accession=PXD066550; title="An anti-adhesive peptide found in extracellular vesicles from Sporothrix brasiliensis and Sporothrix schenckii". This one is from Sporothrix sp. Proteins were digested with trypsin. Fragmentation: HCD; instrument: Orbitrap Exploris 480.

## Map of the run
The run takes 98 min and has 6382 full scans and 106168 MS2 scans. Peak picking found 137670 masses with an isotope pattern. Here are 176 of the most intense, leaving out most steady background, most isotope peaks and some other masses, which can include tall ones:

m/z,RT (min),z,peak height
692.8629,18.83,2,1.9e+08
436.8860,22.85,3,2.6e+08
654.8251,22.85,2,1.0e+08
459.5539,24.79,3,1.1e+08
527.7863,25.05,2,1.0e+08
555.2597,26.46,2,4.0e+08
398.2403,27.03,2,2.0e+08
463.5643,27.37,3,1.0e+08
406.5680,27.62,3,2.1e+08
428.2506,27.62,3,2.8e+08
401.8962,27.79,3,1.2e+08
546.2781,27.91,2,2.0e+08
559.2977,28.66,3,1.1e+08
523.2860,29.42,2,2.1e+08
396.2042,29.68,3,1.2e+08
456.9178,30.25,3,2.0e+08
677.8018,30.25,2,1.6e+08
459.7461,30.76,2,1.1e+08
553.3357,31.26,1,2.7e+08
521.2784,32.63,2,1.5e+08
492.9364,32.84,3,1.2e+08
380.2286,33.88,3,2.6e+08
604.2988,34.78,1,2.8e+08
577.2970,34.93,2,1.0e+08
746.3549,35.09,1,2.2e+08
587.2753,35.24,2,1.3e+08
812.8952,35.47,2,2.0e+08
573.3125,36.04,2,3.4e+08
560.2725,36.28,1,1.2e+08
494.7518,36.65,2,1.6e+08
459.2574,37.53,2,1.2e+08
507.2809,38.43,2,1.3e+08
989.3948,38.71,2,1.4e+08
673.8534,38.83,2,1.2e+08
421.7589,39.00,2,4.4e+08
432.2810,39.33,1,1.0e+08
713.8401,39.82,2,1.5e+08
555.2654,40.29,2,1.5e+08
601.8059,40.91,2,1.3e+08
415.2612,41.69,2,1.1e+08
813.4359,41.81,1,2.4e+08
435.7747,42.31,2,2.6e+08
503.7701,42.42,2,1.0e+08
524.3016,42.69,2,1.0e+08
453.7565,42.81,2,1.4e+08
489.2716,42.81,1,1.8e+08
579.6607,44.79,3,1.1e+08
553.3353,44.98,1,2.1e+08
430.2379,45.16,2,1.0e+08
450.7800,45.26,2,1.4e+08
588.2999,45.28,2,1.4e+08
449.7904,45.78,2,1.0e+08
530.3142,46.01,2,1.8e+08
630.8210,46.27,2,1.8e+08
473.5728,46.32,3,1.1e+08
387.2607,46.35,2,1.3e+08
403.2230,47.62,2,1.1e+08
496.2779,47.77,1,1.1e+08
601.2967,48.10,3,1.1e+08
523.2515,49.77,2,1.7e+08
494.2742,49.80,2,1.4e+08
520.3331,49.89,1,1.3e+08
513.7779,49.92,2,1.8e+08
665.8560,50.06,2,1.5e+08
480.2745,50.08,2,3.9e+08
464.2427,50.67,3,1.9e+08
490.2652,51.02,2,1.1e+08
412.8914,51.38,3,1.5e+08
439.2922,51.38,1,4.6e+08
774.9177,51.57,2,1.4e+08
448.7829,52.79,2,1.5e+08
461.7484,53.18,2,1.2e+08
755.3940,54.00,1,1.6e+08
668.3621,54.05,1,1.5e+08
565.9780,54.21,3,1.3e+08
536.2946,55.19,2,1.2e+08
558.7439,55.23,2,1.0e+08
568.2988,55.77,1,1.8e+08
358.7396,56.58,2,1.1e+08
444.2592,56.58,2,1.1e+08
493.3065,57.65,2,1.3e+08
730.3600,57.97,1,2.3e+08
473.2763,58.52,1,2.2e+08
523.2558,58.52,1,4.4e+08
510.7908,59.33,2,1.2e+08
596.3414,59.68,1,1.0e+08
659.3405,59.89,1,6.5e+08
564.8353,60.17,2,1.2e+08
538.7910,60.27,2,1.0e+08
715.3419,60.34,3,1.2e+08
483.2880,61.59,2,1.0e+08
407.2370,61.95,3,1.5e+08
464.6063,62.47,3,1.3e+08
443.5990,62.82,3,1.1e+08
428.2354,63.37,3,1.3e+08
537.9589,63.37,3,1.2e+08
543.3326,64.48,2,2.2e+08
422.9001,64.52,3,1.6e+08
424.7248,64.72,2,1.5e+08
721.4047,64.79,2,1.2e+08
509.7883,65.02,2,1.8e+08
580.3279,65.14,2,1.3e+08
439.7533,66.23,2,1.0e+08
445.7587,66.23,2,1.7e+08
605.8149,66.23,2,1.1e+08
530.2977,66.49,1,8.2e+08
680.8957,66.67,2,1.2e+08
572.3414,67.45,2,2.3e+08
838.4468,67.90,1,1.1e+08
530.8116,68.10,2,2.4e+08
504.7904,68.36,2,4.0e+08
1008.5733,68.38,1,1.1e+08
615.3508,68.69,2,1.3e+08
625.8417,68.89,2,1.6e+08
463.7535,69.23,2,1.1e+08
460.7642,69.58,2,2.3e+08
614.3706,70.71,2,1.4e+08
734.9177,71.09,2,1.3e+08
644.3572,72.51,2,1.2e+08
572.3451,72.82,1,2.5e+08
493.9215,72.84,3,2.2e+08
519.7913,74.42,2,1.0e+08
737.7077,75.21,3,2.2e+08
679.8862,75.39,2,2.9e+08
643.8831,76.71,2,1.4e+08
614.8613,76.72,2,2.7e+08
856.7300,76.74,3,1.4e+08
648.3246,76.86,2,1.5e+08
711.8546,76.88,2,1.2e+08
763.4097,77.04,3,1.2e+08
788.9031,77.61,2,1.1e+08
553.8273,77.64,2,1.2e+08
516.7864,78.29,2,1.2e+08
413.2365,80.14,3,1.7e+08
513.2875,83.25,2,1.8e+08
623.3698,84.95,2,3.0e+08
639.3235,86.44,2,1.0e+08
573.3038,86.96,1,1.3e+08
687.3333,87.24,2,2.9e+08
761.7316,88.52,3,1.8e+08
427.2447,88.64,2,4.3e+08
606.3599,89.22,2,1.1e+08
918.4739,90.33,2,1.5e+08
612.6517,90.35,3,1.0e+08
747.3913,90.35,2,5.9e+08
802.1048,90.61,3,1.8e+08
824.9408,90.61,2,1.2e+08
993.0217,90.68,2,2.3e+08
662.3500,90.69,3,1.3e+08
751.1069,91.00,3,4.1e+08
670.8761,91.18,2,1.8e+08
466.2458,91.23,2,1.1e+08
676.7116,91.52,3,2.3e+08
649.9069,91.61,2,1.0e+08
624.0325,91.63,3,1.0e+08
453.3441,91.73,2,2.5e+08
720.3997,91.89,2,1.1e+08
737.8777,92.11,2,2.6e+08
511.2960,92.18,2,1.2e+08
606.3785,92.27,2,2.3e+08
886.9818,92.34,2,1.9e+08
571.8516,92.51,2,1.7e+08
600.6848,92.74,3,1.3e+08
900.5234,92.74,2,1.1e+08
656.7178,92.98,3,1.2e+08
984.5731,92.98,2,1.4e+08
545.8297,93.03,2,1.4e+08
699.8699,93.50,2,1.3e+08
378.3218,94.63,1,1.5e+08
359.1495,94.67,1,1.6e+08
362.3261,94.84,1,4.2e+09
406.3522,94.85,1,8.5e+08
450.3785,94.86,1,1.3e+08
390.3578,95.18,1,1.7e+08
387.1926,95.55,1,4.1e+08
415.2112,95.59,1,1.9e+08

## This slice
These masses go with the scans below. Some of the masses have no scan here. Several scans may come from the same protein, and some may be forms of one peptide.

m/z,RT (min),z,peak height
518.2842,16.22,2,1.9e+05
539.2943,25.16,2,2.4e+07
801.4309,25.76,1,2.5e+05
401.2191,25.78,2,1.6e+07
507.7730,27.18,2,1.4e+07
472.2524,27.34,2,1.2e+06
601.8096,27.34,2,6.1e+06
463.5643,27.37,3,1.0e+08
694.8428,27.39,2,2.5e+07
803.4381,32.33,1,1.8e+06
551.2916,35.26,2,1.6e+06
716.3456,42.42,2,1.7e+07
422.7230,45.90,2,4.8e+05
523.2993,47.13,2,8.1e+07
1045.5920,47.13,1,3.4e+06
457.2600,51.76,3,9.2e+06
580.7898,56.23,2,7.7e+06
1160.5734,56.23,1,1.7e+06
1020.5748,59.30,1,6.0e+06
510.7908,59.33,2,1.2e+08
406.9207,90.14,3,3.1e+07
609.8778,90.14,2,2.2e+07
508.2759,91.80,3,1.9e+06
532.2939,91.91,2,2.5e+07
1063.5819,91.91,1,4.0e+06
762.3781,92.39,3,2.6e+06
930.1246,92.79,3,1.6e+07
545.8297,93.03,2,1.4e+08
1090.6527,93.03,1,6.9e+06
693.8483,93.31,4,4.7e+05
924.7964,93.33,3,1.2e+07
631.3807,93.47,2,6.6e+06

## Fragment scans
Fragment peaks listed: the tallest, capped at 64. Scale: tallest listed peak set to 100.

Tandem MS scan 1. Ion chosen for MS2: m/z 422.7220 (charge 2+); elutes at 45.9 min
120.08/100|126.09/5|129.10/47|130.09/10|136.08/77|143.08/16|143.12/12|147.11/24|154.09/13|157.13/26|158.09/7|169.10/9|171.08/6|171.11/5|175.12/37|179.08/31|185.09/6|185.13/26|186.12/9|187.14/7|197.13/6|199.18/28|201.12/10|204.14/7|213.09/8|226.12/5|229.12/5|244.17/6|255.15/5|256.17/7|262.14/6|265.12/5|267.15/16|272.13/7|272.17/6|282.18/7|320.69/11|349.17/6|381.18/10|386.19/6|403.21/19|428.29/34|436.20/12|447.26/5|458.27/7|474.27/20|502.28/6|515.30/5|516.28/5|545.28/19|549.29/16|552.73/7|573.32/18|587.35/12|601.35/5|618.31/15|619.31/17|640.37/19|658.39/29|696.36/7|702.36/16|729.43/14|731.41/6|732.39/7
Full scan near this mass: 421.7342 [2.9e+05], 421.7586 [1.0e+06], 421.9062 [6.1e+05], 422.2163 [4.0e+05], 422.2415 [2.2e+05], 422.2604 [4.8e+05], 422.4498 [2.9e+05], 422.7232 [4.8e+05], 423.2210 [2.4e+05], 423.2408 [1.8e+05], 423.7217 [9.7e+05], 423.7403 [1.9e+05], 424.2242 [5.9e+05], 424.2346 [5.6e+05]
Labelled peaks: 175.12: y1, 403.21: y3, 502.28: y4, 573.32: y5, 702.36: y6, 143.08: b1, 272.13: b2, 158.09: y1-NH3, 386.19: y3-NH3
Hits:
1. [+43.0058]-VEAVPMR | low
Protein: 60S ribosomal protein L17B (RPL17B, A0ABP0E352, Sporothrix epigloea), if the peptide is right

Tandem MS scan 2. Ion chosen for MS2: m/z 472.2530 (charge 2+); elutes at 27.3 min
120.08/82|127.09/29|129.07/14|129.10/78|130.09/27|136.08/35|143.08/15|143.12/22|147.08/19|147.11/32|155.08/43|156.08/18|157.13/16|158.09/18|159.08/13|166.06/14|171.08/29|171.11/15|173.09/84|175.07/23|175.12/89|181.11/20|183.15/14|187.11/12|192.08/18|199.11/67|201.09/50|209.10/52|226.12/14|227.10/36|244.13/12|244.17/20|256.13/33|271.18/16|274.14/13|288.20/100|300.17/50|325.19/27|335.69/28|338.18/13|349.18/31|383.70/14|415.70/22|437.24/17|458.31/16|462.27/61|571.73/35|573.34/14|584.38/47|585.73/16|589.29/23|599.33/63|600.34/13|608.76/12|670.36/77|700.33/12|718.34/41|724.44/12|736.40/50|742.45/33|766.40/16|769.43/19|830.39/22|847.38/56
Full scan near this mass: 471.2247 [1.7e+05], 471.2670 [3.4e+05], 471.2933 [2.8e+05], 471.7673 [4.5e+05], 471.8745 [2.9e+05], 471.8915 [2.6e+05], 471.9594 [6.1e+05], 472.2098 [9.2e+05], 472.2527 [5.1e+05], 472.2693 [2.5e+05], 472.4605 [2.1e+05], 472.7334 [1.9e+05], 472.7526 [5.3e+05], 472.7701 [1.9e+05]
Labelled peaks: 175.12: y1, 349.18: y3, 462.27: y4, 599.33: y5, 300.17: y5++, 670.36: y6, 335.69: y6++, 769.43: y7, 175.07: b2, 274.14: b3, 158.09: y1-NH3, 256.13: b3-H2O, 147.08: a2, 338.18: int(HLS)
Hits:
1. SSVAHLSSR | high
Protein: 60S ribosomal protein L17B (RPL17B, A0ABP0E352, Sporothrix epigloea)

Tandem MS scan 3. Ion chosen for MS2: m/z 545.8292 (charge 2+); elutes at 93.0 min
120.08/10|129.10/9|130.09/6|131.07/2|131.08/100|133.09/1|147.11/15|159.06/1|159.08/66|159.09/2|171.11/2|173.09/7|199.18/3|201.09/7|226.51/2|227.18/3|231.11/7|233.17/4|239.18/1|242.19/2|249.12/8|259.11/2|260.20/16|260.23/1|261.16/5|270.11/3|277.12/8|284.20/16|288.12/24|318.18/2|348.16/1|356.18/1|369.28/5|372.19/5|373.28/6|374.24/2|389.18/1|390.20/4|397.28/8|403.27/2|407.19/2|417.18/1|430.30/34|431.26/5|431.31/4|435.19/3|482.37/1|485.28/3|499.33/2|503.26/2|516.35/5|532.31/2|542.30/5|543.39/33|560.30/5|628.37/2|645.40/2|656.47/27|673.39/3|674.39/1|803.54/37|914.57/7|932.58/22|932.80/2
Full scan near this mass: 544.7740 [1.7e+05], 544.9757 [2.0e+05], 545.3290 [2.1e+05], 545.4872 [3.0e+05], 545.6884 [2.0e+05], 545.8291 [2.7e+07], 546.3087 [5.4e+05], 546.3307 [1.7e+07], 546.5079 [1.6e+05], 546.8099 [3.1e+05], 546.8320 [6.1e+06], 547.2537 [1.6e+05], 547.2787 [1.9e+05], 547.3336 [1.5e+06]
Labelled peaks: 147.11: y1, 260.20: y2, 373.28: y3, 430.30: y4, 543.39: y5, 656.47: y6, 803.54: y7, 932.58: y8, 159.08: b2, 288.12: b3, 435.19: b4, 129.10: y1-H2O, 130.09: y1-NH3, 242.19: y2-H2O, 914.57: y8-H2O, 270.11: b3-H2O, 417.18: b4-H2O, 131.08: a2, 407.19: a4, 171.11: int(LG), 173.09: int(AE-CO), 199.18: int(LL-CO), 201.09: int(AE), 227.18: int(LL), 233.17: int(FL-CO), 249.12: int(EF-CO), 259.11: int(EF-H2O), 261.16: int(FL), 277.12: int(EF), 284.20: int(LLG), 348.16: int(AEF), 372.19: int(EFL-H2O), 374.24: int(FLL), 390.20: int(EFL), 397.28: int(LLGL), 431.26: int(FLLG), 120.08: imm F
Hits:
1. SAEFLLGLLK | high
Protein: 60S ribosomal protein L17B (RPL17B, A0ABP0E352, Sporothrix epigloea)

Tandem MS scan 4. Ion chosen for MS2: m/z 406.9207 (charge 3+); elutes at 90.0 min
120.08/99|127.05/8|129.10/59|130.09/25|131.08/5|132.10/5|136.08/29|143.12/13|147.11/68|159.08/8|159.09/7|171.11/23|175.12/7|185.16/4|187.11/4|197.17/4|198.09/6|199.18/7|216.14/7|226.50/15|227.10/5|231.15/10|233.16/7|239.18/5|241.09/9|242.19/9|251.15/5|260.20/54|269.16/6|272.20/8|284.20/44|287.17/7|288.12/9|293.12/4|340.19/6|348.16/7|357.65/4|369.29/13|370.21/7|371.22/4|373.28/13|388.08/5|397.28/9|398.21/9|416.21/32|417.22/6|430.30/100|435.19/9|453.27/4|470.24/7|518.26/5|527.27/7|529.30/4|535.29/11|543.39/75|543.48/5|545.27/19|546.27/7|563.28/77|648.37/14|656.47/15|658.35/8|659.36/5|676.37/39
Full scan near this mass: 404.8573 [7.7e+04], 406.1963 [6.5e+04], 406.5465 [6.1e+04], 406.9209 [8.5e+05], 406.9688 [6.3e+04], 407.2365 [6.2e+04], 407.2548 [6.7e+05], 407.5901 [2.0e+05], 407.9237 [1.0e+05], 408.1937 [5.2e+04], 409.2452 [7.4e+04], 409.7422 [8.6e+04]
Relative to scan 3, this peptide measures about 128.10 Da heavier. Shared peaks include scan 3's y1, y2, y3, y4, y5 and y6. Moved by the same mass: that scan's b2 to 287.17 (b3 here), b3 to 416.21 (b4 here), b4 to 563.28 (b5 here).
Labelled peaks: 147.11: y1, 260.20: y2, 373.28: y3, 430.30: y4, 543.39: y5, 272.20: y5++, 656.47: y6, 216.14: b2, 287.17: b3, 416.21: b4, 563.28: b5, 676.37: b6, 129.10: y1-H2O, 130.09: y1-NH3, 242.19: y2-H2O, 269.16: b3-H2O, 398.21: b4-H2O, 545.27: b5-H2O, 658.35: b6-H2O, 535.29: a5, 648.37: a6, 131.08: int(SA-CO), 143.12: int(LG-CO), 159.08: int(SA), 171.11: int(LG), 284.20: int(LLG), 288.12: int(SAE), 348.16: int(AEF), 397.28: int(LLGL), 435.19: int(SAEF), 120.08: imm F
Hits:
1. KSAEFLLGLLK | high
Protein: 60S ribosomal protein L17B (RPL17B, A0ABP0E352, Sporothrix epigloea)

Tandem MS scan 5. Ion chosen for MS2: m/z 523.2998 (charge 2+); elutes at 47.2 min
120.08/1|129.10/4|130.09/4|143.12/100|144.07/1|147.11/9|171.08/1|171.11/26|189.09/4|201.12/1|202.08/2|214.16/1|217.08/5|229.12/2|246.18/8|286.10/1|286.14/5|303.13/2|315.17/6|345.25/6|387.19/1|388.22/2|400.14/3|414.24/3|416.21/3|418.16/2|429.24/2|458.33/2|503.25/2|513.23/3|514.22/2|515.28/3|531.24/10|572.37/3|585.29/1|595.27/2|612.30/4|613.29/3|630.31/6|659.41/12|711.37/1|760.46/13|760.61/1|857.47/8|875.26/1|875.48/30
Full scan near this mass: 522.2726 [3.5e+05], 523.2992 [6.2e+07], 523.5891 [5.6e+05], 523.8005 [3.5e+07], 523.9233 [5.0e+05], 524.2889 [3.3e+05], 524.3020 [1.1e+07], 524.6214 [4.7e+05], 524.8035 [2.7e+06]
Labelled peaks: 147.11: y1, 246.18: y2, 345.25: y3, 458.33: y4, 572.37: y5, 659.41: y6, 760.46: y7, 875.48: y8, 171.11: b2, 286.14: b3, 387.19: b4, 129.10: y1-H2O, 130.09: y1-NH3, 857.47: y8-H2O, 429.24: y8-H2O++, 143.12: a2, 171.08: int(TS-H2O), 189.09: int(TS), 201.12: int(LD-CO), 202.08: int(SN), 217.08: int(DT), 229.12: int(LD), 303.13: int(TSN), 315.17: int(SNL), 414.24: int(SNLV), 416.21: int(TSNL), 418.16: int(DTSN)
Hits:
1. GLDTSNLVVK | high
Protein: 60S ribosomal protein L17B (RPL17B, A0ABP0E352, Sporothrix epigloea)

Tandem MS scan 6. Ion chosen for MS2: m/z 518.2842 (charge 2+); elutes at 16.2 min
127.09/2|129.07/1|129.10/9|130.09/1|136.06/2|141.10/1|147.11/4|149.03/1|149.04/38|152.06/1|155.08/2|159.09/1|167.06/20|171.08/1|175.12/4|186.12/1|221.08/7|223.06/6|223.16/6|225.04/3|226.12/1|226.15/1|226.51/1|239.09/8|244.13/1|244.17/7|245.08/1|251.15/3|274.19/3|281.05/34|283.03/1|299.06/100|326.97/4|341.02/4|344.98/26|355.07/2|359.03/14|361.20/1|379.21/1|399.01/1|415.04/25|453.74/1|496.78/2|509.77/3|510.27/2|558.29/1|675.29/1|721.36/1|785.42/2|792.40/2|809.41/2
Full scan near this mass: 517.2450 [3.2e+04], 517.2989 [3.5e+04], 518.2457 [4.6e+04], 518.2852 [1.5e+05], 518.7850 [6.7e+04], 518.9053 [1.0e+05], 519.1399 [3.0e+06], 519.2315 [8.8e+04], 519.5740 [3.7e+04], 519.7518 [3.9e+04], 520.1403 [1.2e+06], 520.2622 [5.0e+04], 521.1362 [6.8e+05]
Labelled peaks: 147.11: y1, 244.17: y2, 558.29: y5, 785.42: y7, 251.15: b2, 379.21: b3, 721.36: b6, 792.40: b7, 129.10: y1-H2O, 130.09: y1-NH3, 226.15: y2-H2O, 361.20: b3-H2O, 223.16: a2, 509.77: precursor-NH3++
Hits:
1. HIQVNQ[+0.9840]APK | low
2. HIQVN[+0.9840]QAPK | low
Protein: 60S ribosomal protein L17B (RPL17B, A0ABP0E352, Sporothrix epigloea)

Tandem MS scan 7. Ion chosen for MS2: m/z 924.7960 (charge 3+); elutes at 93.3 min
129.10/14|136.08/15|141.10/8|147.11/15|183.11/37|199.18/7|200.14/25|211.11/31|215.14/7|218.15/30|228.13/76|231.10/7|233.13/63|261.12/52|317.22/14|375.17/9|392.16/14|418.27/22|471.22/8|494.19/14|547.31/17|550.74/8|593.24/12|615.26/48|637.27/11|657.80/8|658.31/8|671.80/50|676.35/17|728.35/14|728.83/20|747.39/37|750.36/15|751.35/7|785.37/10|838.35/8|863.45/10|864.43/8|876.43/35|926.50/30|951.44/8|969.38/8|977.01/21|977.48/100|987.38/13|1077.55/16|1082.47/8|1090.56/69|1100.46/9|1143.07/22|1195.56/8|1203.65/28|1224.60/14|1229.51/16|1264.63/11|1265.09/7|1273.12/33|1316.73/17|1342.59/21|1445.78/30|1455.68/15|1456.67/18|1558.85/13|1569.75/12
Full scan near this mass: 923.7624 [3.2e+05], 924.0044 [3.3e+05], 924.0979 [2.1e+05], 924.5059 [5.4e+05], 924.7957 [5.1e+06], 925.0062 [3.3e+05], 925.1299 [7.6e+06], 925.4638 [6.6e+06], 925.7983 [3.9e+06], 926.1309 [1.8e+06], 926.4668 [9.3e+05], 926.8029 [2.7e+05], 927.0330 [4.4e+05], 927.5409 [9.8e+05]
Labelled peaks: 147.11: y1, 218.15: y2, 317.22: y3, 418.27: y4, 547.31: y5, 676.35: y6, 747.39: y7, 876.43: y8, 977.48: y9, 1090.56: y10, 1203.65: y11, 1316.73: y12, 1445.78: y13, 1558.85: y14, 977.01: y17++, 1077.55: y19++, 1143.07: y20++, 1224.60: y21++, 1273.12: y22++, 228.13: b2, 785.37: b13++, 129.10: y1-H2O, 211.11: b2-NH3, 471.22: b4-NH3, 200.14: a2, 215.14: int(LT), 231.10: int(TE), 233.13: int(PY-CO), 261.12: int(PY), 375.17: int(NPY), 392.16: int(PYM), 593.24: int(PYMSN), 637.27: int(PC[+57.0215]HIE), 750.36: int(PC[+57.0215]HIEL), 136.08: imm Y
Hits:
1. INPYMSNPC[+57.0215]HIELILTEAEETVAK | high
Protein: 60S ribosomal protein L17B (RPL17B, A0ABP0E352, Sporothrix epigloea)

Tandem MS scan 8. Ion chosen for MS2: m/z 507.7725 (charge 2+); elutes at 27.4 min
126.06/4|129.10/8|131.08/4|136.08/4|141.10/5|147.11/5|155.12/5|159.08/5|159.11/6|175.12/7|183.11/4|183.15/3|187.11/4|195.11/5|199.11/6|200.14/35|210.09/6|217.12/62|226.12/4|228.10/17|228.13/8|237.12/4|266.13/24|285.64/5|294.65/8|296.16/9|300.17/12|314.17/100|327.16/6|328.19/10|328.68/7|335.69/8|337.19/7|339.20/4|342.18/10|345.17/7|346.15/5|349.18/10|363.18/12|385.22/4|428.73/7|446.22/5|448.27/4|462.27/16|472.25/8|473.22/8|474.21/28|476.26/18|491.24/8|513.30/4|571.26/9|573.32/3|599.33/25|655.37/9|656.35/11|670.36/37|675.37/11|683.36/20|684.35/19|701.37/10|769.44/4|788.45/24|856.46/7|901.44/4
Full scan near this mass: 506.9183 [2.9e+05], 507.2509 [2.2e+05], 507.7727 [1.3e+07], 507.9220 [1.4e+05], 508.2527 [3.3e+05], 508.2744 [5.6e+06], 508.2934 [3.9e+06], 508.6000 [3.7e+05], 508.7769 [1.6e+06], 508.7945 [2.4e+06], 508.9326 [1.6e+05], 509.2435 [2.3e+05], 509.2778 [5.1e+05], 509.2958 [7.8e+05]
Relative to scan 2, the neutral mass is about 71.04 Da heavier. Recurring here: scan 2's y1, y3, y4, y5, y5++, y6, y6++ and y7.
Labelled peaks: 175.12: y1, 349.18: y3, 462.27: y4, 599.33: y5, 300.17: y5++, 670.36: y6, 335.69: y6++, 769.44: y7, 385.22: y7++, 856.46: y8, 428.73: y8++, 472.25: y9++, 159.08: b2, 228.10: b3-H2O, 327.16: b4-H2O, 131.08: a2
Hits:
1. ASSVAHLSSR | high
Protein: 60S ribosomal protein L17B (RPL17B, A0ABP0E352, Sporothrix epigloea)

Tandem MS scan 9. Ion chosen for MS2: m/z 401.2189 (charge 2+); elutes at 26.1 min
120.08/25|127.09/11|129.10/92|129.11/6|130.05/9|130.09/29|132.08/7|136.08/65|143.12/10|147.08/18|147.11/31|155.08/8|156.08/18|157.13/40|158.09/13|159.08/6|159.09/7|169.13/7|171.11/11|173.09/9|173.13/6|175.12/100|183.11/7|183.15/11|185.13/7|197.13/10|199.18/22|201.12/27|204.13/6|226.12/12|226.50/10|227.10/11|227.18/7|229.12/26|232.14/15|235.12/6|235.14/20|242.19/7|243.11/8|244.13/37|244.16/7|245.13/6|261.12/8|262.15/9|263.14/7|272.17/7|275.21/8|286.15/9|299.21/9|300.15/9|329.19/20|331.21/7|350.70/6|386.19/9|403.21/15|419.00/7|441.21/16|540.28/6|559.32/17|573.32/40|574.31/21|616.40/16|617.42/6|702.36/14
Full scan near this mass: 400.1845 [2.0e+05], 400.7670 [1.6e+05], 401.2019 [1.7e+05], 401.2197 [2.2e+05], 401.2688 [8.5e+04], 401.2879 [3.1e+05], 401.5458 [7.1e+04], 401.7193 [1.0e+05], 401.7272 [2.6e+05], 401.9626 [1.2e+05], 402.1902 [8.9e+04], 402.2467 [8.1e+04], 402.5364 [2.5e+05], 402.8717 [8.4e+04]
Labelled peaks: 175.12: y1, 403.21: y3, 573.32: y5, 702.36: y6, 229.12: b2, 300.15: b3, 158.09: y1-NH3, 386.19: y3-NH3, 201.12: a2, 129.11: imm R
Hits:
1. VEAVPMR | fairly high
Protein: 60S ribosomal protein L17B (RPL17B, A0ABP0E352, Sporothrix epigloea)

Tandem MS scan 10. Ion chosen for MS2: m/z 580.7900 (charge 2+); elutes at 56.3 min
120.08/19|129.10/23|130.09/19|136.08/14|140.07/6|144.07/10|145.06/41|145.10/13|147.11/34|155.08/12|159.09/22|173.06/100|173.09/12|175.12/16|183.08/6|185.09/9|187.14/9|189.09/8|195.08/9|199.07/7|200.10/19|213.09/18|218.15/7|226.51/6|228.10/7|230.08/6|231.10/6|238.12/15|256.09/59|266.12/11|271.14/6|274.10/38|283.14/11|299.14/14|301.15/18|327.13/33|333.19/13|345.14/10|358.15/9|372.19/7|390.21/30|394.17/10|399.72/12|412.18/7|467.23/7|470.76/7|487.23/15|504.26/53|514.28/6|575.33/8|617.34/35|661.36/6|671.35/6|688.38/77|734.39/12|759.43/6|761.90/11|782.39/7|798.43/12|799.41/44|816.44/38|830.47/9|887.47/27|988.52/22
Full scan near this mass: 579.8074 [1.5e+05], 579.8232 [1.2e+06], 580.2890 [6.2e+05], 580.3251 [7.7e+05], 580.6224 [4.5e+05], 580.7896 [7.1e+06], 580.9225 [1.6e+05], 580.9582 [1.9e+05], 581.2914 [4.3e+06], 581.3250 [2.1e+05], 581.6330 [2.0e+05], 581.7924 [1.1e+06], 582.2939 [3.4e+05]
Labelled peaks: 147.11: y1, 333.19: y2, 390.21: y3, 504.26: y4, 617.34: y5, 688.38: y6, 816.44: y7, 887.47: y8, 988.52: y9, 173.06: b1, 274.10: b2, 345.14: b3, 129.10: y1-H2O, 130.09: y1-NH3, 487.23: y4-NH3, 671.35: y6-NH3, 799.41: y7-NH3, 256.09: b2-H2O, 327.13: b3-H2O, 145.06: a1, 145.10: int(TA-CO), 155.08: int(TA-H2O), 173.09: int(TA), 200.10: int(AQ), 271.14: int(AQA), 283.14: int(TAQ-H2O), 301.15: int(TAQ), 358.15: int(NGW), 372.19: int(TAQA), 159.09: imm W
Hits:
1. [+43.0058]-ETAQAINGWK | fairly high
Protein: 60S ribosomal protein L17B (RPL17B, A0ABP0E352, Sporothrix epigloea)

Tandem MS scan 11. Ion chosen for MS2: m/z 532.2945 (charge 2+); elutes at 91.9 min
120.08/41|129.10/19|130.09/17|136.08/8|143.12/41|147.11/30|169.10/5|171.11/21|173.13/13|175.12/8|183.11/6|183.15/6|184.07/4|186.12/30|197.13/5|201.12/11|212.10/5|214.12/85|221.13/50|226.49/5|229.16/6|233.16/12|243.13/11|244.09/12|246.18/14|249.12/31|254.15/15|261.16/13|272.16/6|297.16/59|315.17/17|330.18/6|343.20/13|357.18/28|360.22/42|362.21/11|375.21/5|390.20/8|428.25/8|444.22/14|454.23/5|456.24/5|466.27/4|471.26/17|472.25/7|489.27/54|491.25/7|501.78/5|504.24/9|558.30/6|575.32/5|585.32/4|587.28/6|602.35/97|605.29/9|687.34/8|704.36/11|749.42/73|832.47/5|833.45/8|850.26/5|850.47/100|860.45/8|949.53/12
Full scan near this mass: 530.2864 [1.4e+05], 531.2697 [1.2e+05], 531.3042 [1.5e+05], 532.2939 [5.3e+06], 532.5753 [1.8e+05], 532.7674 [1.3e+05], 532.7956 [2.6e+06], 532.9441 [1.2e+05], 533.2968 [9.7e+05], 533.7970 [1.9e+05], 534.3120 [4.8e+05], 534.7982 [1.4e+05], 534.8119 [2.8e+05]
Labelled peaks: 147.11: y1, 246.18: y2, 360.22: y3, 489.27: y4, 602.35: y5, 749.42: y6, 375.21: y6++, 850.47: y7, 214.12: b2, 315.17: b3, 575.32: b5, 704.36: b6, 129.10: y1-H2O, 130.09: y1-NH3, 229.16: y2-NH3, 471.26: y4-H2O, 585.32: y5-NH3, 833.45: y7-NH3, 466.27: y8-H2O++, 297.16: b3-H2O, 444.22: b4-H2O, 186.12: a2, 173.13: int(VT-CO), 183.11: int(VT-H2O), 201.12: int(VT), 221.13: int(TF-CO), 233.16: int(FL-CO), 243.13: int(LE), 244.09: int(EN), 249.12: int(TF), 261.16: int(FL), 357.18: int(LEN), 362.21: int(TFL), 390.20: int(FLE), 456.24: int(LENV), 491.25: int(TFLE), 504.24: int(FLEN), 120.08: imm F
Hits:
1. [+43.0058]-AVTFLENVK | fairly high
Protein: 60S ribosomal protein L17B (RPL17B, A0ABP0E352, Sporothrix epigloea)

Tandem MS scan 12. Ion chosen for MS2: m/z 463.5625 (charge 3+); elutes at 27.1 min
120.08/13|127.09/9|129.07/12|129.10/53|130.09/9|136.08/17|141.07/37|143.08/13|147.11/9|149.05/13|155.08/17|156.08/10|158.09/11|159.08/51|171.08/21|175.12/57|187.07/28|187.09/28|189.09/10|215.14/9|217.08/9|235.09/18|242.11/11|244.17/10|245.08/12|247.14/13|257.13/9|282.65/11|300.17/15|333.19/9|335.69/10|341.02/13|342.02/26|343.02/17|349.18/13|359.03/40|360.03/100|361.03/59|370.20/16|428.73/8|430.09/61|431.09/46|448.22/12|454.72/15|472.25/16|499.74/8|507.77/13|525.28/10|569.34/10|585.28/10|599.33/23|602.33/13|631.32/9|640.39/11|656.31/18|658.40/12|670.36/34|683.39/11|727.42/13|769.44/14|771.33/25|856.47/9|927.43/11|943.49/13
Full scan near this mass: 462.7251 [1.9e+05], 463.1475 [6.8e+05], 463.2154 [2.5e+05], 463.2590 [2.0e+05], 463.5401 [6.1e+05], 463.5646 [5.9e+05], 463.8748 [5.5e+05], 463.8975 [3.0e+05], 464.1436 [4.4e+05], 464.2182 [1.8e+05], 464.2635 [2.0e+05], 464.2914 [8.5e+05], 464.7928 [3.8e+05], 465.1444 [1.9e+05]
Compared with scan 8, this peptide measures about 374.14 Da heavier. Recurring here: that scan's y5, y5++, y6, y6++, y7, y8, y8++ and y9++.
Labelled peaks: 175.12: y1, 349.18: y3, 599.33: y5, 300.17: y5++, 670.36: y6, 335.69: y6++, 769.44: y7, 856.47: y8, 428.73: y8++, 943.49: y9, 472.25: y9++, 507.77: y10++, 187.07: b2, 927.43: b10, 158.09: y1-NH3, 159.08: a2
Hits:
1. GESTASSVAHLSSR | high
Protein: 60S ribosomal protein L17B (RPL17B, A0ABP0E352, Sporothrix epigloea)

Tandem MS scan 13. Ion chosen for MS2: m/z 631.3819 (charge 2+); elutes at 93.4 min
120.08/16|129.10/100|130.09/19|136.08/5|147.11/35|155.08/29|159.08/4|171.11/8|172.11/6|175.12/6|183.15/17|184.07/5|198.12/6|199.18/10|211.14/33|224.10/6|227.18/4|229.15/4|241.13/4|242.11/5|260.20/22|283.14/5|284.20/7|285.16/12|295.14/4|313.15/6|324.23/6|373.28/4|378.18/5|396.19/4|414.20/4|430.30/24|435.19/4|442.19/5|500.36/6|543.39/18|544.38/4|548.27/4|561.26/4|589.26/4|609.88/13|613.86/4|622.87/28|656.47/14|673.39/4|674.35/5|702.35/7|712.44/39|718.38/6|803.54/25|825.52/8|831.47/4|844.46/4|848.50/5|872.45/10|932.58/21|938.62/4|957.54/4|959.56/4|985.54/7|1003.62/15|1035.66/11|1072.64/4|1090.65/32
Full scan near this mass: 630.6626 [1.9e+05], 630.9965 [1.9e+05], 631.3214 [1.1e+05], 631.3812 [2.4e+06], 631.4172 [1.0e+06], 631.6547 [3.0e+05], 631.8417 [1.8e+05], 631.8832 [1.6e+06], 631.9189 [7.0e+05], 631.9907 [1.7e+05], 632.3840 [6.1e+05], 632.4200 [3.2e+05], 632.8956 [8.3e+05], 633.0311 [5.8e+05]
Against scan 4, this peptide measures about 43.01 Da heavier. The peaks in common include that scan's y1, y2, y3, y4, y5 and y6.
Labelled peaks: 147.11: y1, 260.20: y2, 373.28: y3, 430.30: y4, 543.39: y5, 656.47: y6, 803.54: y7, 932.58: y8, 1003.62: y9, 1090.65: y10, 172.11: b1, 129.10: y1-H2O, 130.09: y1-NH3, 1072.64: y10-H2O, 241.13: b2-H2O, 242.11: b2-NH3, 313.15: b3-NH3, 442.19: b4-NH3, 589.26: b5-NH3, 702.35: b6-NH3, 872.45: b8-NH3, 985.54: b9-NH3, 622.87: precursor-NH3++, 159.08: int(SA), 171.11: int(LG), 199.18: int(LL-CO), 227.18: int(LL), 284.20: int(LLG), 435.19: int(SAEF), 120.08: imm F
Hits:
1. [+43.0058]-KSAEFLLGLLK | fairly high
Protein: 60S ribosomal protein L17B (RPL17B, A0ABP0E352, Sporothrix epigloea)

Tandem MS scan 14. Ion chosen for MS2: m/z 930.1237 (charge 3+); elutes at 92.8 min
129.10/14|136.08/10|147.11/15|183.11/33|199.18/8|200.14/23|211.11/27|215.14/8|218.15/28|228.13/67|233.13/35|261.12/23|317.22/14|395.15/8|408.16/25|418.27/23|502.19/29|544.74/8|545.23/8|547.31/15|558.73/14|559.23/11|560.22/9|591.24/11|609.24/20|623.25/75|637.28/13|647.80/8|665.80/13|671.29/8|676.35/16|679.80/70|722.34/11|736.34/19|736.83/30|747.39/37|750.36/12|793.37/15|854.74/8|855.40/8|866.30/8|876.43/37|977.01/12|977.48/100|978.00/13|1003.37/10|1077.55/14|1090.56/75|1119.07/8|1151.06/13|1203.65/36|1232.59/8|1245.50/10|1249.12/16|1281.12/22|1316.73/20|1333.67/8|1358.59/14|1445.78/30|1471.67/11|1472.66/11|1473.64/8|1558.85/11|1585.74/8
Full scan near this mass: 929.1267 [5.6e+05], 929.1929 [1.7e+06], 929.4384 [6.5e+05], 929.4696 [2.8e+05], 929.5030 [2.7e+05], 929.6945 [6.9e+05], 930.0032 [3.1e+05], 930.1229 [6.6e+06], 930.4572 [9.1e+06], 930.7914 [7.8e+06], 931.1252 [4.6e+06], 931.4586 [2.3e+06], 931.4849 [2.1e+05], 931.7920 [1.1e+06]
Compared with scan 7, this peptide measures about 15.98 Da heavier. Recurring here: that scan's y9, y10, y11, y12, y13, y14, y17++ and y19++. Moved by the same mass, divided by the ion's charge: that scan's y20++ to 1151.06, y21++ to 1232.59, y22++ to 1281.12.
Labelled peaks: 147.11: y1, 218.15: y2, 317.22: y3, 418.27: y4, 547.31: y5, 676.35: y6, 747.39: y7, 876.43: y8, 977.48: y9, 1090.56: y10, 1203.65: y11, 1316.73: y12, 1445.78: y13, 1558.85: y14, 977.01: y17++, 1077.55: y19++, 1151.06: y20++, 1232.59: y21++, 1281.12: y22++, 228.13: b2, 129.10: y1-H2O, 1119.07: y20-CH4SO++, 1249.12: y22-CH4SO++, 211.11: b2-NH3, 200.14: a2, 215.14: int(LT), 233.13: int(PY-CO), 261.12: int(PY), 395.15: int(PC[+57.0215]H), 408.16: int(PYM[+15.9949]), 609.24: int(PYM[+15.9949]SN), 637.28: int(PC[+57.0215]HIE), 750.36: int(PC[+57.0215]HIEL), 136.08: imm Y
Hits:
1. INPYM[+15.9949]SNPC[+57.0215]HIELILTEAEETVAK | high
Protein: 60S ribosomal protein L17B (RPL17B, A0ABP0E352, Sporothrix epigloea)

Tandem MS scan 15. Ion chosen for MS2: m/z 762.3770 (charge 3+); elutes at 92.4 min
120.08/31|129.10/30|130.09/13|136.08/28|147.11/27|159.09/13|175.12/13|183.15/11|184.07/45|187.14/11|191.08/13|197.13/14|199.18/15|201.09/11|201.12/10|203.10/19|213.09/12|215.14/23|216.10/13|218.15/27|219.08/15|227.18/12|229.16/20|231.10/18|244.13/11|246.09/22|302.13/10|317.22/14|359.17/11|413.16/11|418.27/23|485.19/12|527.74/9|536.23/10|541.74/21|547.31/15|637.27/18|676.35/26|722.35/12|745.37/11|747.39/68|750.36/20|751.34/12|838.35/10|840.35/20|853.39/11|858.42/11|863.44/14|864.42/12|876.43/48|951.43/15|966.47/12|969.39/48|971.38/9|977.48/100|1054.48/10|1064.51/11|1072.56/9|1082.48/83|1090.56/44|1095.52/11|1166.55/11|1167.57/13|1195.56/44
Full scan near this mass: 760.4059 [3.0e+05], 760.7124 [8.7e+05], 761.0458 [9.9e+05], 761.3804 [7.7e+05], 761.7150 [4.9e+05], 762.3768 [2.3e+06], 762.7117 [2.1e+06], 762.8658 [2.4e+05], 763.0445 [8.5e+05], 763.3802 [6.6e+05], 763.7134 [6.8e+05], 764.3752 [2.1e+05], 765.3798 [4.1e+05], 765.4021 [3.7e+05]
Against scan 7, this peptide measures about 487.26 Da lighter. The peaks in common include that scan's y3, y4, y5, y6, y7, y8, y9 and y10. Moved by the same mass, divided by the ion's charge: that scan's b13++ to 541.74 (b9++ here).
Labelled peaks: 147.11: y1, 218.15: y2, 317.22: y3, 418.27: y4, 547.31: y5, 676.35: y6, 747.39: y7, 876.43: y8, 977.48: y9, 1090.56: y10, 219.08: b2, 840.35: b7, 969.39: b8, 485.19: b8++, 1082.48: b9, 541.74: b9++, 1195.56: b10, 129.10: y1-H2O, 130.09: y1-NH3, 201.12: y2-NH3, 858.42: y8-H2O, 1072.56: y10-H2O, 191.08: a2, 1054.48: a9, 1167.57: a10, 187.14: int(LT-CO), 197.13: int(LT-H2O), 199.18: int(LI-CO), 201.09: int(EA), 203.10: int(TE-CO), 213.09: int(TE-H2O), 215.14: int(LT), 227.18: int(LI), 231.10: int(TE), 302.13: int(TEA), 637.27: int(PC[+57.0215]HIE), 750.36: int(PC[+57.0215]HIEL)
Hits:
1. MSNPC[+57.0215]HIELILTEAEETVAK | high
Protein: 60S ribosomal protein L17B (RPL17B, A0ABP0E352, Sporothrix epigloea)

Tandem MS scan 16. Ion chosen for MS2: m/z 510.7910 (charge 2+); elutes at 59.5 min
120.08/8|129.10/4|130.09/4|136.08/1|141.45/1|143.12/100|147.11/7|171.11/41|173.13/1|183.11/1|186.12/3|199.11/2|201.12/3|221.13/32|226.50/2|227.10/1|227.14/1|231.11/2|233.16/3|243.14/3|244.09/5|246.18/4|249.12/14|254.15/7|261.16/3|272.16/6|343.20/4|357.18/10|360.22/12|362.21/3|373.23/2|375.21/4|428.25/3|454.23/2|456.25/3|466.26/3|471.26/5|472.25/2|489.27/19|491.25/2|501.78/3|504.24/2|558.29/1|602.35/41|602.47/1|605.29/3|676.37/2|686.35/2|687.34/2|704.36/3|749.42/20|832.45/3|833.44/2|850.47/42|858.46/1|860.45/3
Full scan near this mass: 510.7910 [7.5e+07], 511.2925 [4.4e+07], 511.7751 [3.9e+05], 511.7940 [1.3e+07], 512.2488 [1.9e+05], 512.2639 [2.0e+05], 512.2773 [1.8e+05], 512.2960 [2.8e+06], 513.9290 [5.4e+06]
Relative to scan 11, this peptide measures about 43.01 Da lighter. The peaks in common include scan 11's y1, y2, y3, y4, y5, y6, y6++ and y7. Moved by the same mass: that scan's b2 to 171.11, b3 to 272.16.
Labelled peaks: 147.11: y1, 246.18: y2, 360.22: y3, 489.27: y4, 602.35: y5, 749.42: y6, 375.21: y6++, 850.47: y7, 171.11: b2, 272.16: b3, 129.10: y1-H2O, 130.09: y1-NH3, 343.20: y3-NH3, 471.26: y4-H2O, 832.45: y7-H2O, 833.44: y7-NH3, 254.15: b3-H2O, 143.12: a2, 501.78: precursor-H2O++, 173.13: int(VT-CO), 183.11: int(VT-H2O), 201.12: int(VT), 221.13: int(TF-CO), 231.11: int(TF-H2O), 233.16: int(FL-CO), 243.14: int(LE), 244.09: int(EN), 249.12: int(TF), 261.16: int(FL), 357.18: int(LEN), 362.21: int(TFL), 456.25: int(LENV), 491.25: int(TFLE), 120.08: imm F
Hits:
1. AVTFLENVK | high
Protein: 60S ribosomal protein L17B (RPL17B, A0ABP0E352, Sporothrix epigloea)

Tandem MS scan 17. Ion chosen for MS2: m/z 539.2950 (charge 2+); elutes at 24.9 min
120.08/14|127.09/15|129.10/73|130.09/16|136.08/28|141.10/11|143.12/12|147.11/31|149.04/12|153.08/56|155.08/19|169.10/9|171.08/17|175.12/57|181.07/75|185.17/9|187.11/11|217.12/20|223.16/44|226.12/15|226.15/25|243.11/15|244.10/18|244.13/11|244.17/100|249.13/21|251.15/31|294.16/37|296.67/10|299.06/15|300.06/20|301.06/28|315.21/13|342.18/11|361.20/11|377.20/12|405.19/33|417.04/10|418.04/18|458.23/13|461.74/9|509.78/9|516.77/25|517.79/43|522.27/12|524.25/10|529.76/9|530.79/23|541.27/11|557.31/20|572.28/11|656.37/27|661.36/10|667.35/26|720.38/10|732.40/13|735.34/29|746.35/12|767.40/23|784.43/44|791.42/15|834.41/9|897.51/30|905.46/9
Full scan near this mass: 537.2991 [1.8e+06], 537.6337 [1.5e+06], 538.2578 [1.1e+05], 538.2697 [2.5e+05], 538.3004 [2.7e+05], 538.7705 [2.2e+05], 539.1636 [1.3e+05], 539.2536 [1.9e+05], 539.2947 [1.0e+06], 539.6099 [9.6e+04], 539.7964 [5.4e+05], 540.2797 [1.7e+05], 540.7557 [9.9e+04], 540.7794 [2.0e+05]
Labelled peaks: 147.11: y1, 244.17: y2, 315.21: y3, 557.31: y5, 656.37: y6, 784.43: y7, 897.51: y8, 181.07: b1, 294.16: b2, 129.10: y1-H2O, 130.09: y1-NH3, 226.15: y2-H2O, 767.40: y7-NH3, 405.19: b3-NH3, 746.35: b6-NH3, 153.08: a1, 342.18: int(QVN)
Hits:
1. [+43.0058]-HIQVNQAPK | fairly high
Protein: 60S ribosomal protein L17B (RPL17B, A0ABP0E352, Sporothrix epigloea)

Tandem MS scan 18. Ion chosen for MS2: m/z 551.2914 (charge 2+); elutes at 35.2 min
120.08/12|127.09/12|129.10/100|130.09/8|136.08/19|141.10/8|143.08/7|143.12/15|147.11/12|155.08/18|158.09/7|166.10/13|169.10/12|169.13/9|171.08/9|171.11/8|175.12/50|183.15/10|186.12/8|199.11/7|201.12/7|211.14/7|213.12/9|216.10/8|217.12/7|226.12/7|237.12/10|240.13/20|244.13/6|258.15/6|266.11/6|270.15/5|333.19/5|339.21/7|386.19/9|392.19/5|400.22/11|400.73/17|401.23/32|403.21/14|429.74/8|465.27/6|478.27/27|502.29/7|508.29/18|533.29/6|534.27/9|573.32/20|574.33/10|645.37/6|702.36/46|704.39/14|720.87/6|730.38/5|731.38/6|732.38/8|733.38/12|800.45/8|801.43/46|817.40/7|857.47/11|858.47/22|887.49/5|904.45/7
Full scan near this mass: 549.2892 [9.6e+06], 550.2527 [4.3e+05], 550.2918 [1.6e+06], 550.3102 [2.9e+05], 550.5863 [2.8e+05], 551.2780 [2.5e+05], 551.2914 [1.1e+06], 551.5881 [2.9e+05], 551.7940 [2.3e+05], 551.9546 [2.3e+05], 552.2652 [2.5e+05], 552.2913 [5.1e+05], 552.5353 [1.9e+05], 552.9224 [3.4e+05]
Compared with scan 9, the neutral mass is about 300.14 Da heavier. Shared peaks include that scan's y1, y3, y5 and y6.
Labelled peaks: 175.12: y1, 403.21: y3, 502.29: y4, 573.32: y5, 702.36: y6, 801.43: y7, 465.27: y8++, 400.22: b3, 158.09: y1-NH3, 386.19: y3-NH3
Hits:
1. [+43.0058]-EKVEAVPMR | fairly high
Protein: 60S ribosomal protein L17B (RPL17B, A0ABP0E352, Sporothrix epigloea)

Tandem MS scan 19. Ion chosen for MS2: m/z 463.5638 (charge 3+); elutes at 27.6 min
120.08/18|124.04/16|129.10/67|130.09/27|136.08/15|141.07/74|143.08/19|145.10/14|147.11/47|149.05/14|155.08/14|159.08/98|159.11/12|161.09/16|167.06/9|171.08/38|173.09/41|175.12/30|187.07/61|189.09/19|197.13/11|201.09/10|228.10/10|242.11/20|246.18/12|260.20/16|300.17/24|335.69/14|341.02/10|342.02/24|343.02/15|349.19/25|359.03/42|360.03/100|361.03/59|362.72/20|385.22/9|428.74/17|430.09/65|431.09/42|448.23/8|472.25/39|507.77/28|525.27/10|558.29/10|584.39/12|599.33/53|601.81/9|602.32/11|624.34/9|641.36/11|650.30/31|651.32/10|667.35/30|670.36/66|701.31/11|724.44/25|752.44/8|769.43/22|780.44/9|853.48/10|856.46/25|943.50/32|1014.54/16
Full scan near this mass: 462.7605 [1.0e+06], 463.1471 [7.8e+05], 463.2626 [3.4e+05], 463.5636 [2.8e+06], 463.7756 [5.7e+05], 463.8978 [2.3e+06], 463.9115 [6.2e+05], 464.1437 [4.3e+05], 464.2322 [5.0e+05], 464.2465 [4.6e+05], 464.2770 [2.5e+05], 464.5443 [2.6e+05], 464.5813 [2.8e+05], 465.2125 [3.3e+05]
The same precursor as scan 12. Recurring here: scan 12's y6, y6++, y7, y8, y8++, y9, y9++ and y10++.
Labelled peaks: 175.12: y1, 349.19: y3, 599.33: y5, 300.17: y5++, 670.36: y6, 335.69: y6++, 769.43: y7, 385.22: y7++, 856.46: y8, 428.74: y8++, 943.50: y9, 472.25: y9++, 1014.54: y10, 507.77: y10++, 558.29: y11++, 601.81: y12++, 187.07: b2, 701.31: b8-H2O, 159.08: a2, 602.32: y12++ iso1
Hits:
1. GESTASSVAHLSSR | high
Protein: 60S ribosomal protein L17B (RPL17B, A0ABP0E352, Sporothrix epigloea)

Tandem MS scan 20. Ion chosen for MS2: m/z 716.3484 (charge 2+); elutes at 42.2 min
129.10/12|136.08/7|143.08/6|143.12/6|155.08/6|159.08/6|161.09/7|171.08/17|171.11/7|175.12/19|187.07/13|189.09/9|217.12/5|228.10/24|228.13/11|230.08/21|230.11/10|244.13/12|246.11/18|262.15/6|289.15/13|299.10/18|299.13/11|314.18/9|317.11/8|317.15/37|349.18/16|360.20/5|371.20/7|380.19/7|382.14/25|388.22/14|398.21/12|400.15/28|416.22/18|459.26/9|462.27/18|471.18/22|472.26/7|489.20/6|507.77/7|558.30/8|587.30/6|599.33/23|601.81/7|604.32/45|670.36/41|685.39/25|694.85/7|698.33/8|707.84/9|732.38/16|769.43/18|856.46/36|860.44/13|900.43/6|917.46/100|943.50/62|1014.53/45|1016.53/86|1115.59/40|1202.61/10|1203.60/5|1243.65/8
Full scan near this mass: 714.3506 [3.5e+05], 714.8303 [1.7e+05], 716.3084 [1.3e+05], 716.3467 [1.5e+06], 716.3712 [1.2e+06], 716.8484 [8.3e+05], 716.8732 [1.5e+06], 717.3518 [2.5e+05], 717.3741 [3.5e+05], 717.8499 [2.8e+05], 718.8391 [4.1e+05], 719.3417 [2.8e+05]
Compared with scan 19, this peptide measures about 43.01 Da heavier. Shared peaks include scan 19's y6, y7, y8, y9, y10, y10++, y11++ and y12++.
Labelled peaks: 175.12: y1, 262.15: y2, 349.18: y3, 462.27: y4, 599.33: y5, 670.36: y6, 769.43: y7, 856.46: y8, 943.50: y9, 1014.53: y10, 507.77: y10++, 1115.59: y11, 558.30: y11++, 1202.61: y12, 601.81: y12++, 230.08: b2, 317.11: b3, 489.20: b5, 299.10: b3-H2O, 400.15: b4-H2O, 471.18: b5-H2O, 707.84: precursor-NH3++, 143.12: int(VA-CO), 159.08: int(AS), 161.09: int(ST-CO), 171.08: int(ST-H2O), 171.11: int(VA), 189.09: int(ST), 228.10: int(ASS-H2O), 246.11: int(ASS)
Hits:
1. [+43.0058]-GESTASSVAHLSSR | fairly high
Protein: 60S ribosomal protein L17B (RPL17B, A0ABP0E352, Sporothrix epigloea)

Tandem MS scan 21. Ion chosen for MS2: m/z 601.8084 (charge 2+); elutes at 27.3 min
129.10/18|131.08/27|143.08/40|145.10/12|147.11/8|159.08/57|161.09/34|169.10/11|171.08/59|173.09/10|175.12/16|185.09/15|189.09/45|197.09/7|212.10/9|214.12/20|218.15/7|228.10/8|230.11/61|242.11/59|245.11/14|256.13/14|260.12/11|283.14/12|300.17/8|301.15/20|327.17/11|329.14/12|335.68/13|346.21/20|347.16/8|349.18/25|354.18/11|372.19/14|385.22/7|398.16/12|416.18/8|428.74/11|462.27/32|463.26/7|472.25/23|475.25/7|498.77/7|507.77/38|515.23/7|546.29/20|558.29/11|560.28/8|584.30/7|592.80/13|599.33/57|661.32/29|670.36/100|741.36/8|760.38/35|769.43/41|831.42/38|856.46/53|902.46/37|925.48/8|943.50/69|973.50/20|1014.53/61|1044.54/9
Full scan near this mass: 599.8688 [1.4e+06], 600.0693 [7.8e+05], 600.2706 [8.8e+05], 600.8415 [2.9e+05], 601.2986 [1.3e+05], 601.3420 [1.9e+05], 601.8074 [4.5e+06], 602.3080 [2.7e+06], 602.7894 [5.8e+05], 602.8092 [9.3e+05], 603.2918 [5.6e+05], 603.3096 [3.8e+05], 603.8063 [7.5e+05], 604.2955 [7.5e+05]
Compared with scan 12, this peptide measures about 186.06 Da lighter. Recurring here: scan 12's y6, y6++, y7, y8, y8++, y9, y9++ and y10++. Moved by the same mass: scan 12's b10 to 741.36 (b8 here).
Labelled peaks: 175.12: y1, 349.18: y3, 462.27: y4, 599.33: y5, 670.36: y6, 335.68: y6++, 769.43: y7, 385.22: y7++, 856.46: y8, 428.74: y8++, 943.50: y9, 472.25: y9++, 1014.53: y10, 507.77: y10++, 558.29: y11++, 189.09: b2, 260.12: b3, 347.16: b4, 741.36: b8, 327.17: y6-NH3++, 925.48: y9-H2O, 498.77: y10-H2O++, 171.08: b2-H2O, 242.11: b3-H2O, 329.14: b4-H2O, 416.18: b5-H2O, 161.09: a2, 592.80: precursor-H2O++, 131.08: int(AS-CO), 145.10: int(TA-CO), 159.08: int(AS), 173.09: int(TA)
Hits:
1. STASSVAHLSSR | high
Protein: 60S ribosomal protein L17B (RPL17B, A0ABP0E352, Sporothrix epigloea)

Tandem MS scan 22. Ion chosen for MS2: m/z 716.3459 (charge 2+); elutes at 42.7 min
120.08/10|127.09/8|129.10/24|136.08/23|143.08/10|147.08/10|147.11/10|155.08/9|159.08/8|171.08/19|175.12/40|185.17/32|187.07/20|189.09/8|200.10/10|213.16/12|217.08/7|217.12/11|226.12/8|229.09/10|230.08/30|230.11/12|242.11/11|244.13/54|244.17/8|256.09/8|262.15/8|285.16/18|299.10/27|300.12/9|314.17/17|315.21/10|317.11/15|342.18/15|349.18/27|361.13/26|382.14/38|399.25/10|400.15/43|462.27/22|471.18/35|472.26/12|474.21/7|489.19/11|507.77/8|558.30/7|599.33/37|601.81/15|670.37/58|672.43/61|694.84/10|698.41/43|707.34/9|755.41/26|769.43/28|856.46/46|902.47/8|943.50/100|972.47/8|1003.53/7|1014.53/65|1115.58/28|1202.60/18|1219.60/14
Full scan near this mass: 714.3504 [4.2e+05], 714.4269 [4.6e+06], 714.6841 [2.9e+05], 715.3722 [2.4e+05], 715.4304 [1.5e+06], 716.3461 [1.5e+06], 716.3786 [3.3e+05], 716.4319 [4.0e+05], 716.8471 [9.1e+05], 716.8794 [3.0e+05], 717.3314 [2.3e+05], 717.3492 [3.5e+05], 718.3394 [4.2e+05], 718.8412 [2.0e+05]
Same precursor as scan 20. Recurring here: scan 20's y7, y8, y9, y10, y10++, y11, y12 and y12++.
Labelled peaks: 175.12: y1, 262.15: y2, 349.18: y3, 462.27: y4, 599.33: y5, 670.37: y6, 769.43: y7, 856.46: y8, 943.50: y9, 1014.53: y10, 507.77: y10++, 1115.58: y11, 1202.60: y12, 601.81: y12++, 230.08: b2, 317.11: b3, 489.19: b5, 299.10: b3-H2O, 400.15: b4-H2O, 471.18: b5-H2O, 707.34: precursor-H2O++, 159.08: int(AS), 171.08: int(ST-H2O), 189.09: int(ST), 217.08: int(ES)
Hits:
1. [+43.0058]-GESTASSVAHLSSR | fairly high
Protein: 60S ribosomal protein L17B (RPL17B, A0ABP0E352, Sporothrix epigloea)

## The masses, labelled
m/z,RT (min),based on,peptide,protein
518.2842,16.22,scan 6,HIQVNQ[+0.9840]APK (site uncertain),RPL17B
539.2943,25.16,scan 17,[+43.0058]-HIQVNQAPK,RPL17B
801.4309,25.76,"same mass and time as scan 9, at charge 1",VEAVPMR,RPL17B
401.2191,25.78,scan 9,VEAVPMR,RPL17B
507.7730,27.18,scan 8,ASSVAHLSSR,RPL17B
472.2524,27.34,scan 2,SSVAHLSSR,RPL17B
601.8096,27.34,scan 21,STASSVAHLSSR,RPL17B
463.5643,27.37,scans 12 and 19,GESTASSVAHLSSR,RPL17B
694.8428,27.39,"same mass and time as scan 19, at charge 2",GESTASSVAHLSSR,RPL17B
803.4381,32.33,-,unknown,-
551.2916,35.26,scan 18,[+43.0058]-EKVEAVPMR,RPL17B
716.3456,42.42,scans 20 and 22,[+43.0058]-GESTASSVAHLSSR,RPL17B
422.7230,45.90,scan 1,[+43.0058]-VEAVPMR (only a guess),"RPL17B, if the peptide is right"
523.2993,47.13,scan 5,GLDTSNLVVK,RPL17B
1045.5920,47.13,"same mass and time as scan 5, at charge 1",GLDTSNLVVK,RPL17B
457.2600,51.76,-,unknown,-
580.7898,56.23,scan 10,[+43.0058]-ETAQAINGWK,RPL17B
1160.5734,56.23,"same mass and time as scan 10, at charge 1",[+43.0058]-ETAQAINGWK,RPL17B
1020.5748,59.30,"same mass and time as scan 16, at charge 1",AVTFLENVK,RPL17B
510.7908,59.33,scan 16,AVTFLENVK,RPL17B
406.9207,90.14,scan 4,KSAEFLLGLLK,RPL17B
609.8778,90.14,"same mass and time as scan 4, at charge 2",KSAEFLLGLLK,RPL17B
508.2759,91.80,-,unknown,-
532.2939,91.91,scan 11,[+43.0058]-AVTFLENVK,RPL17B
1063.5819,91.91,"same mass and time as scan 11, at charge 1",[+43.0058]-AVTFLENVK,RPL17B
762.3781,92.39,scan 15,MSNPC[+57.0215]HIELILTEAEETVAK,RPL17B
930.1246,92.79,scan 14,INPYM[+15.9949]SNPC[+57.0215]HIELILTEAEETVAK,RPL17B
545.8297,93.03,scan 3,SAEFLLGLLK,RPL17B
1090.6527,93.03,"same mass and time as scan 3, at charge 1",SAEFLLGLLK,RPL17B
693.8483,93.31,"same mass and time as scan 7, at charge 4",INPYMSNPC[+57.0215]HIELILTEAEETVAK,RPL17B
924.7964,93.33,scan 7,INPYMSNPC[+57.0215]HIELILTEAEETVAK,RPL17B
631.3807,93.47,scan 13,[+43.0058]-KSAEFLLGLLK,RPL17B

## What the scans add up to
- Scans 2, 3, 4, 5, 6, 7, 8, 9, 10, 11, 12, 13, 14, 15, 16, 17, 18, 19, 20, 21 and 22: 14 peptides of 60S ribosomal protein L17B (RPL17B, A0ABP0E352, Sporothrix epigloea). These scans cover residues 31-40, 44-61, 86-96, 106-124 and 136-173 of its 186 residues. Scan 1 may belong here too.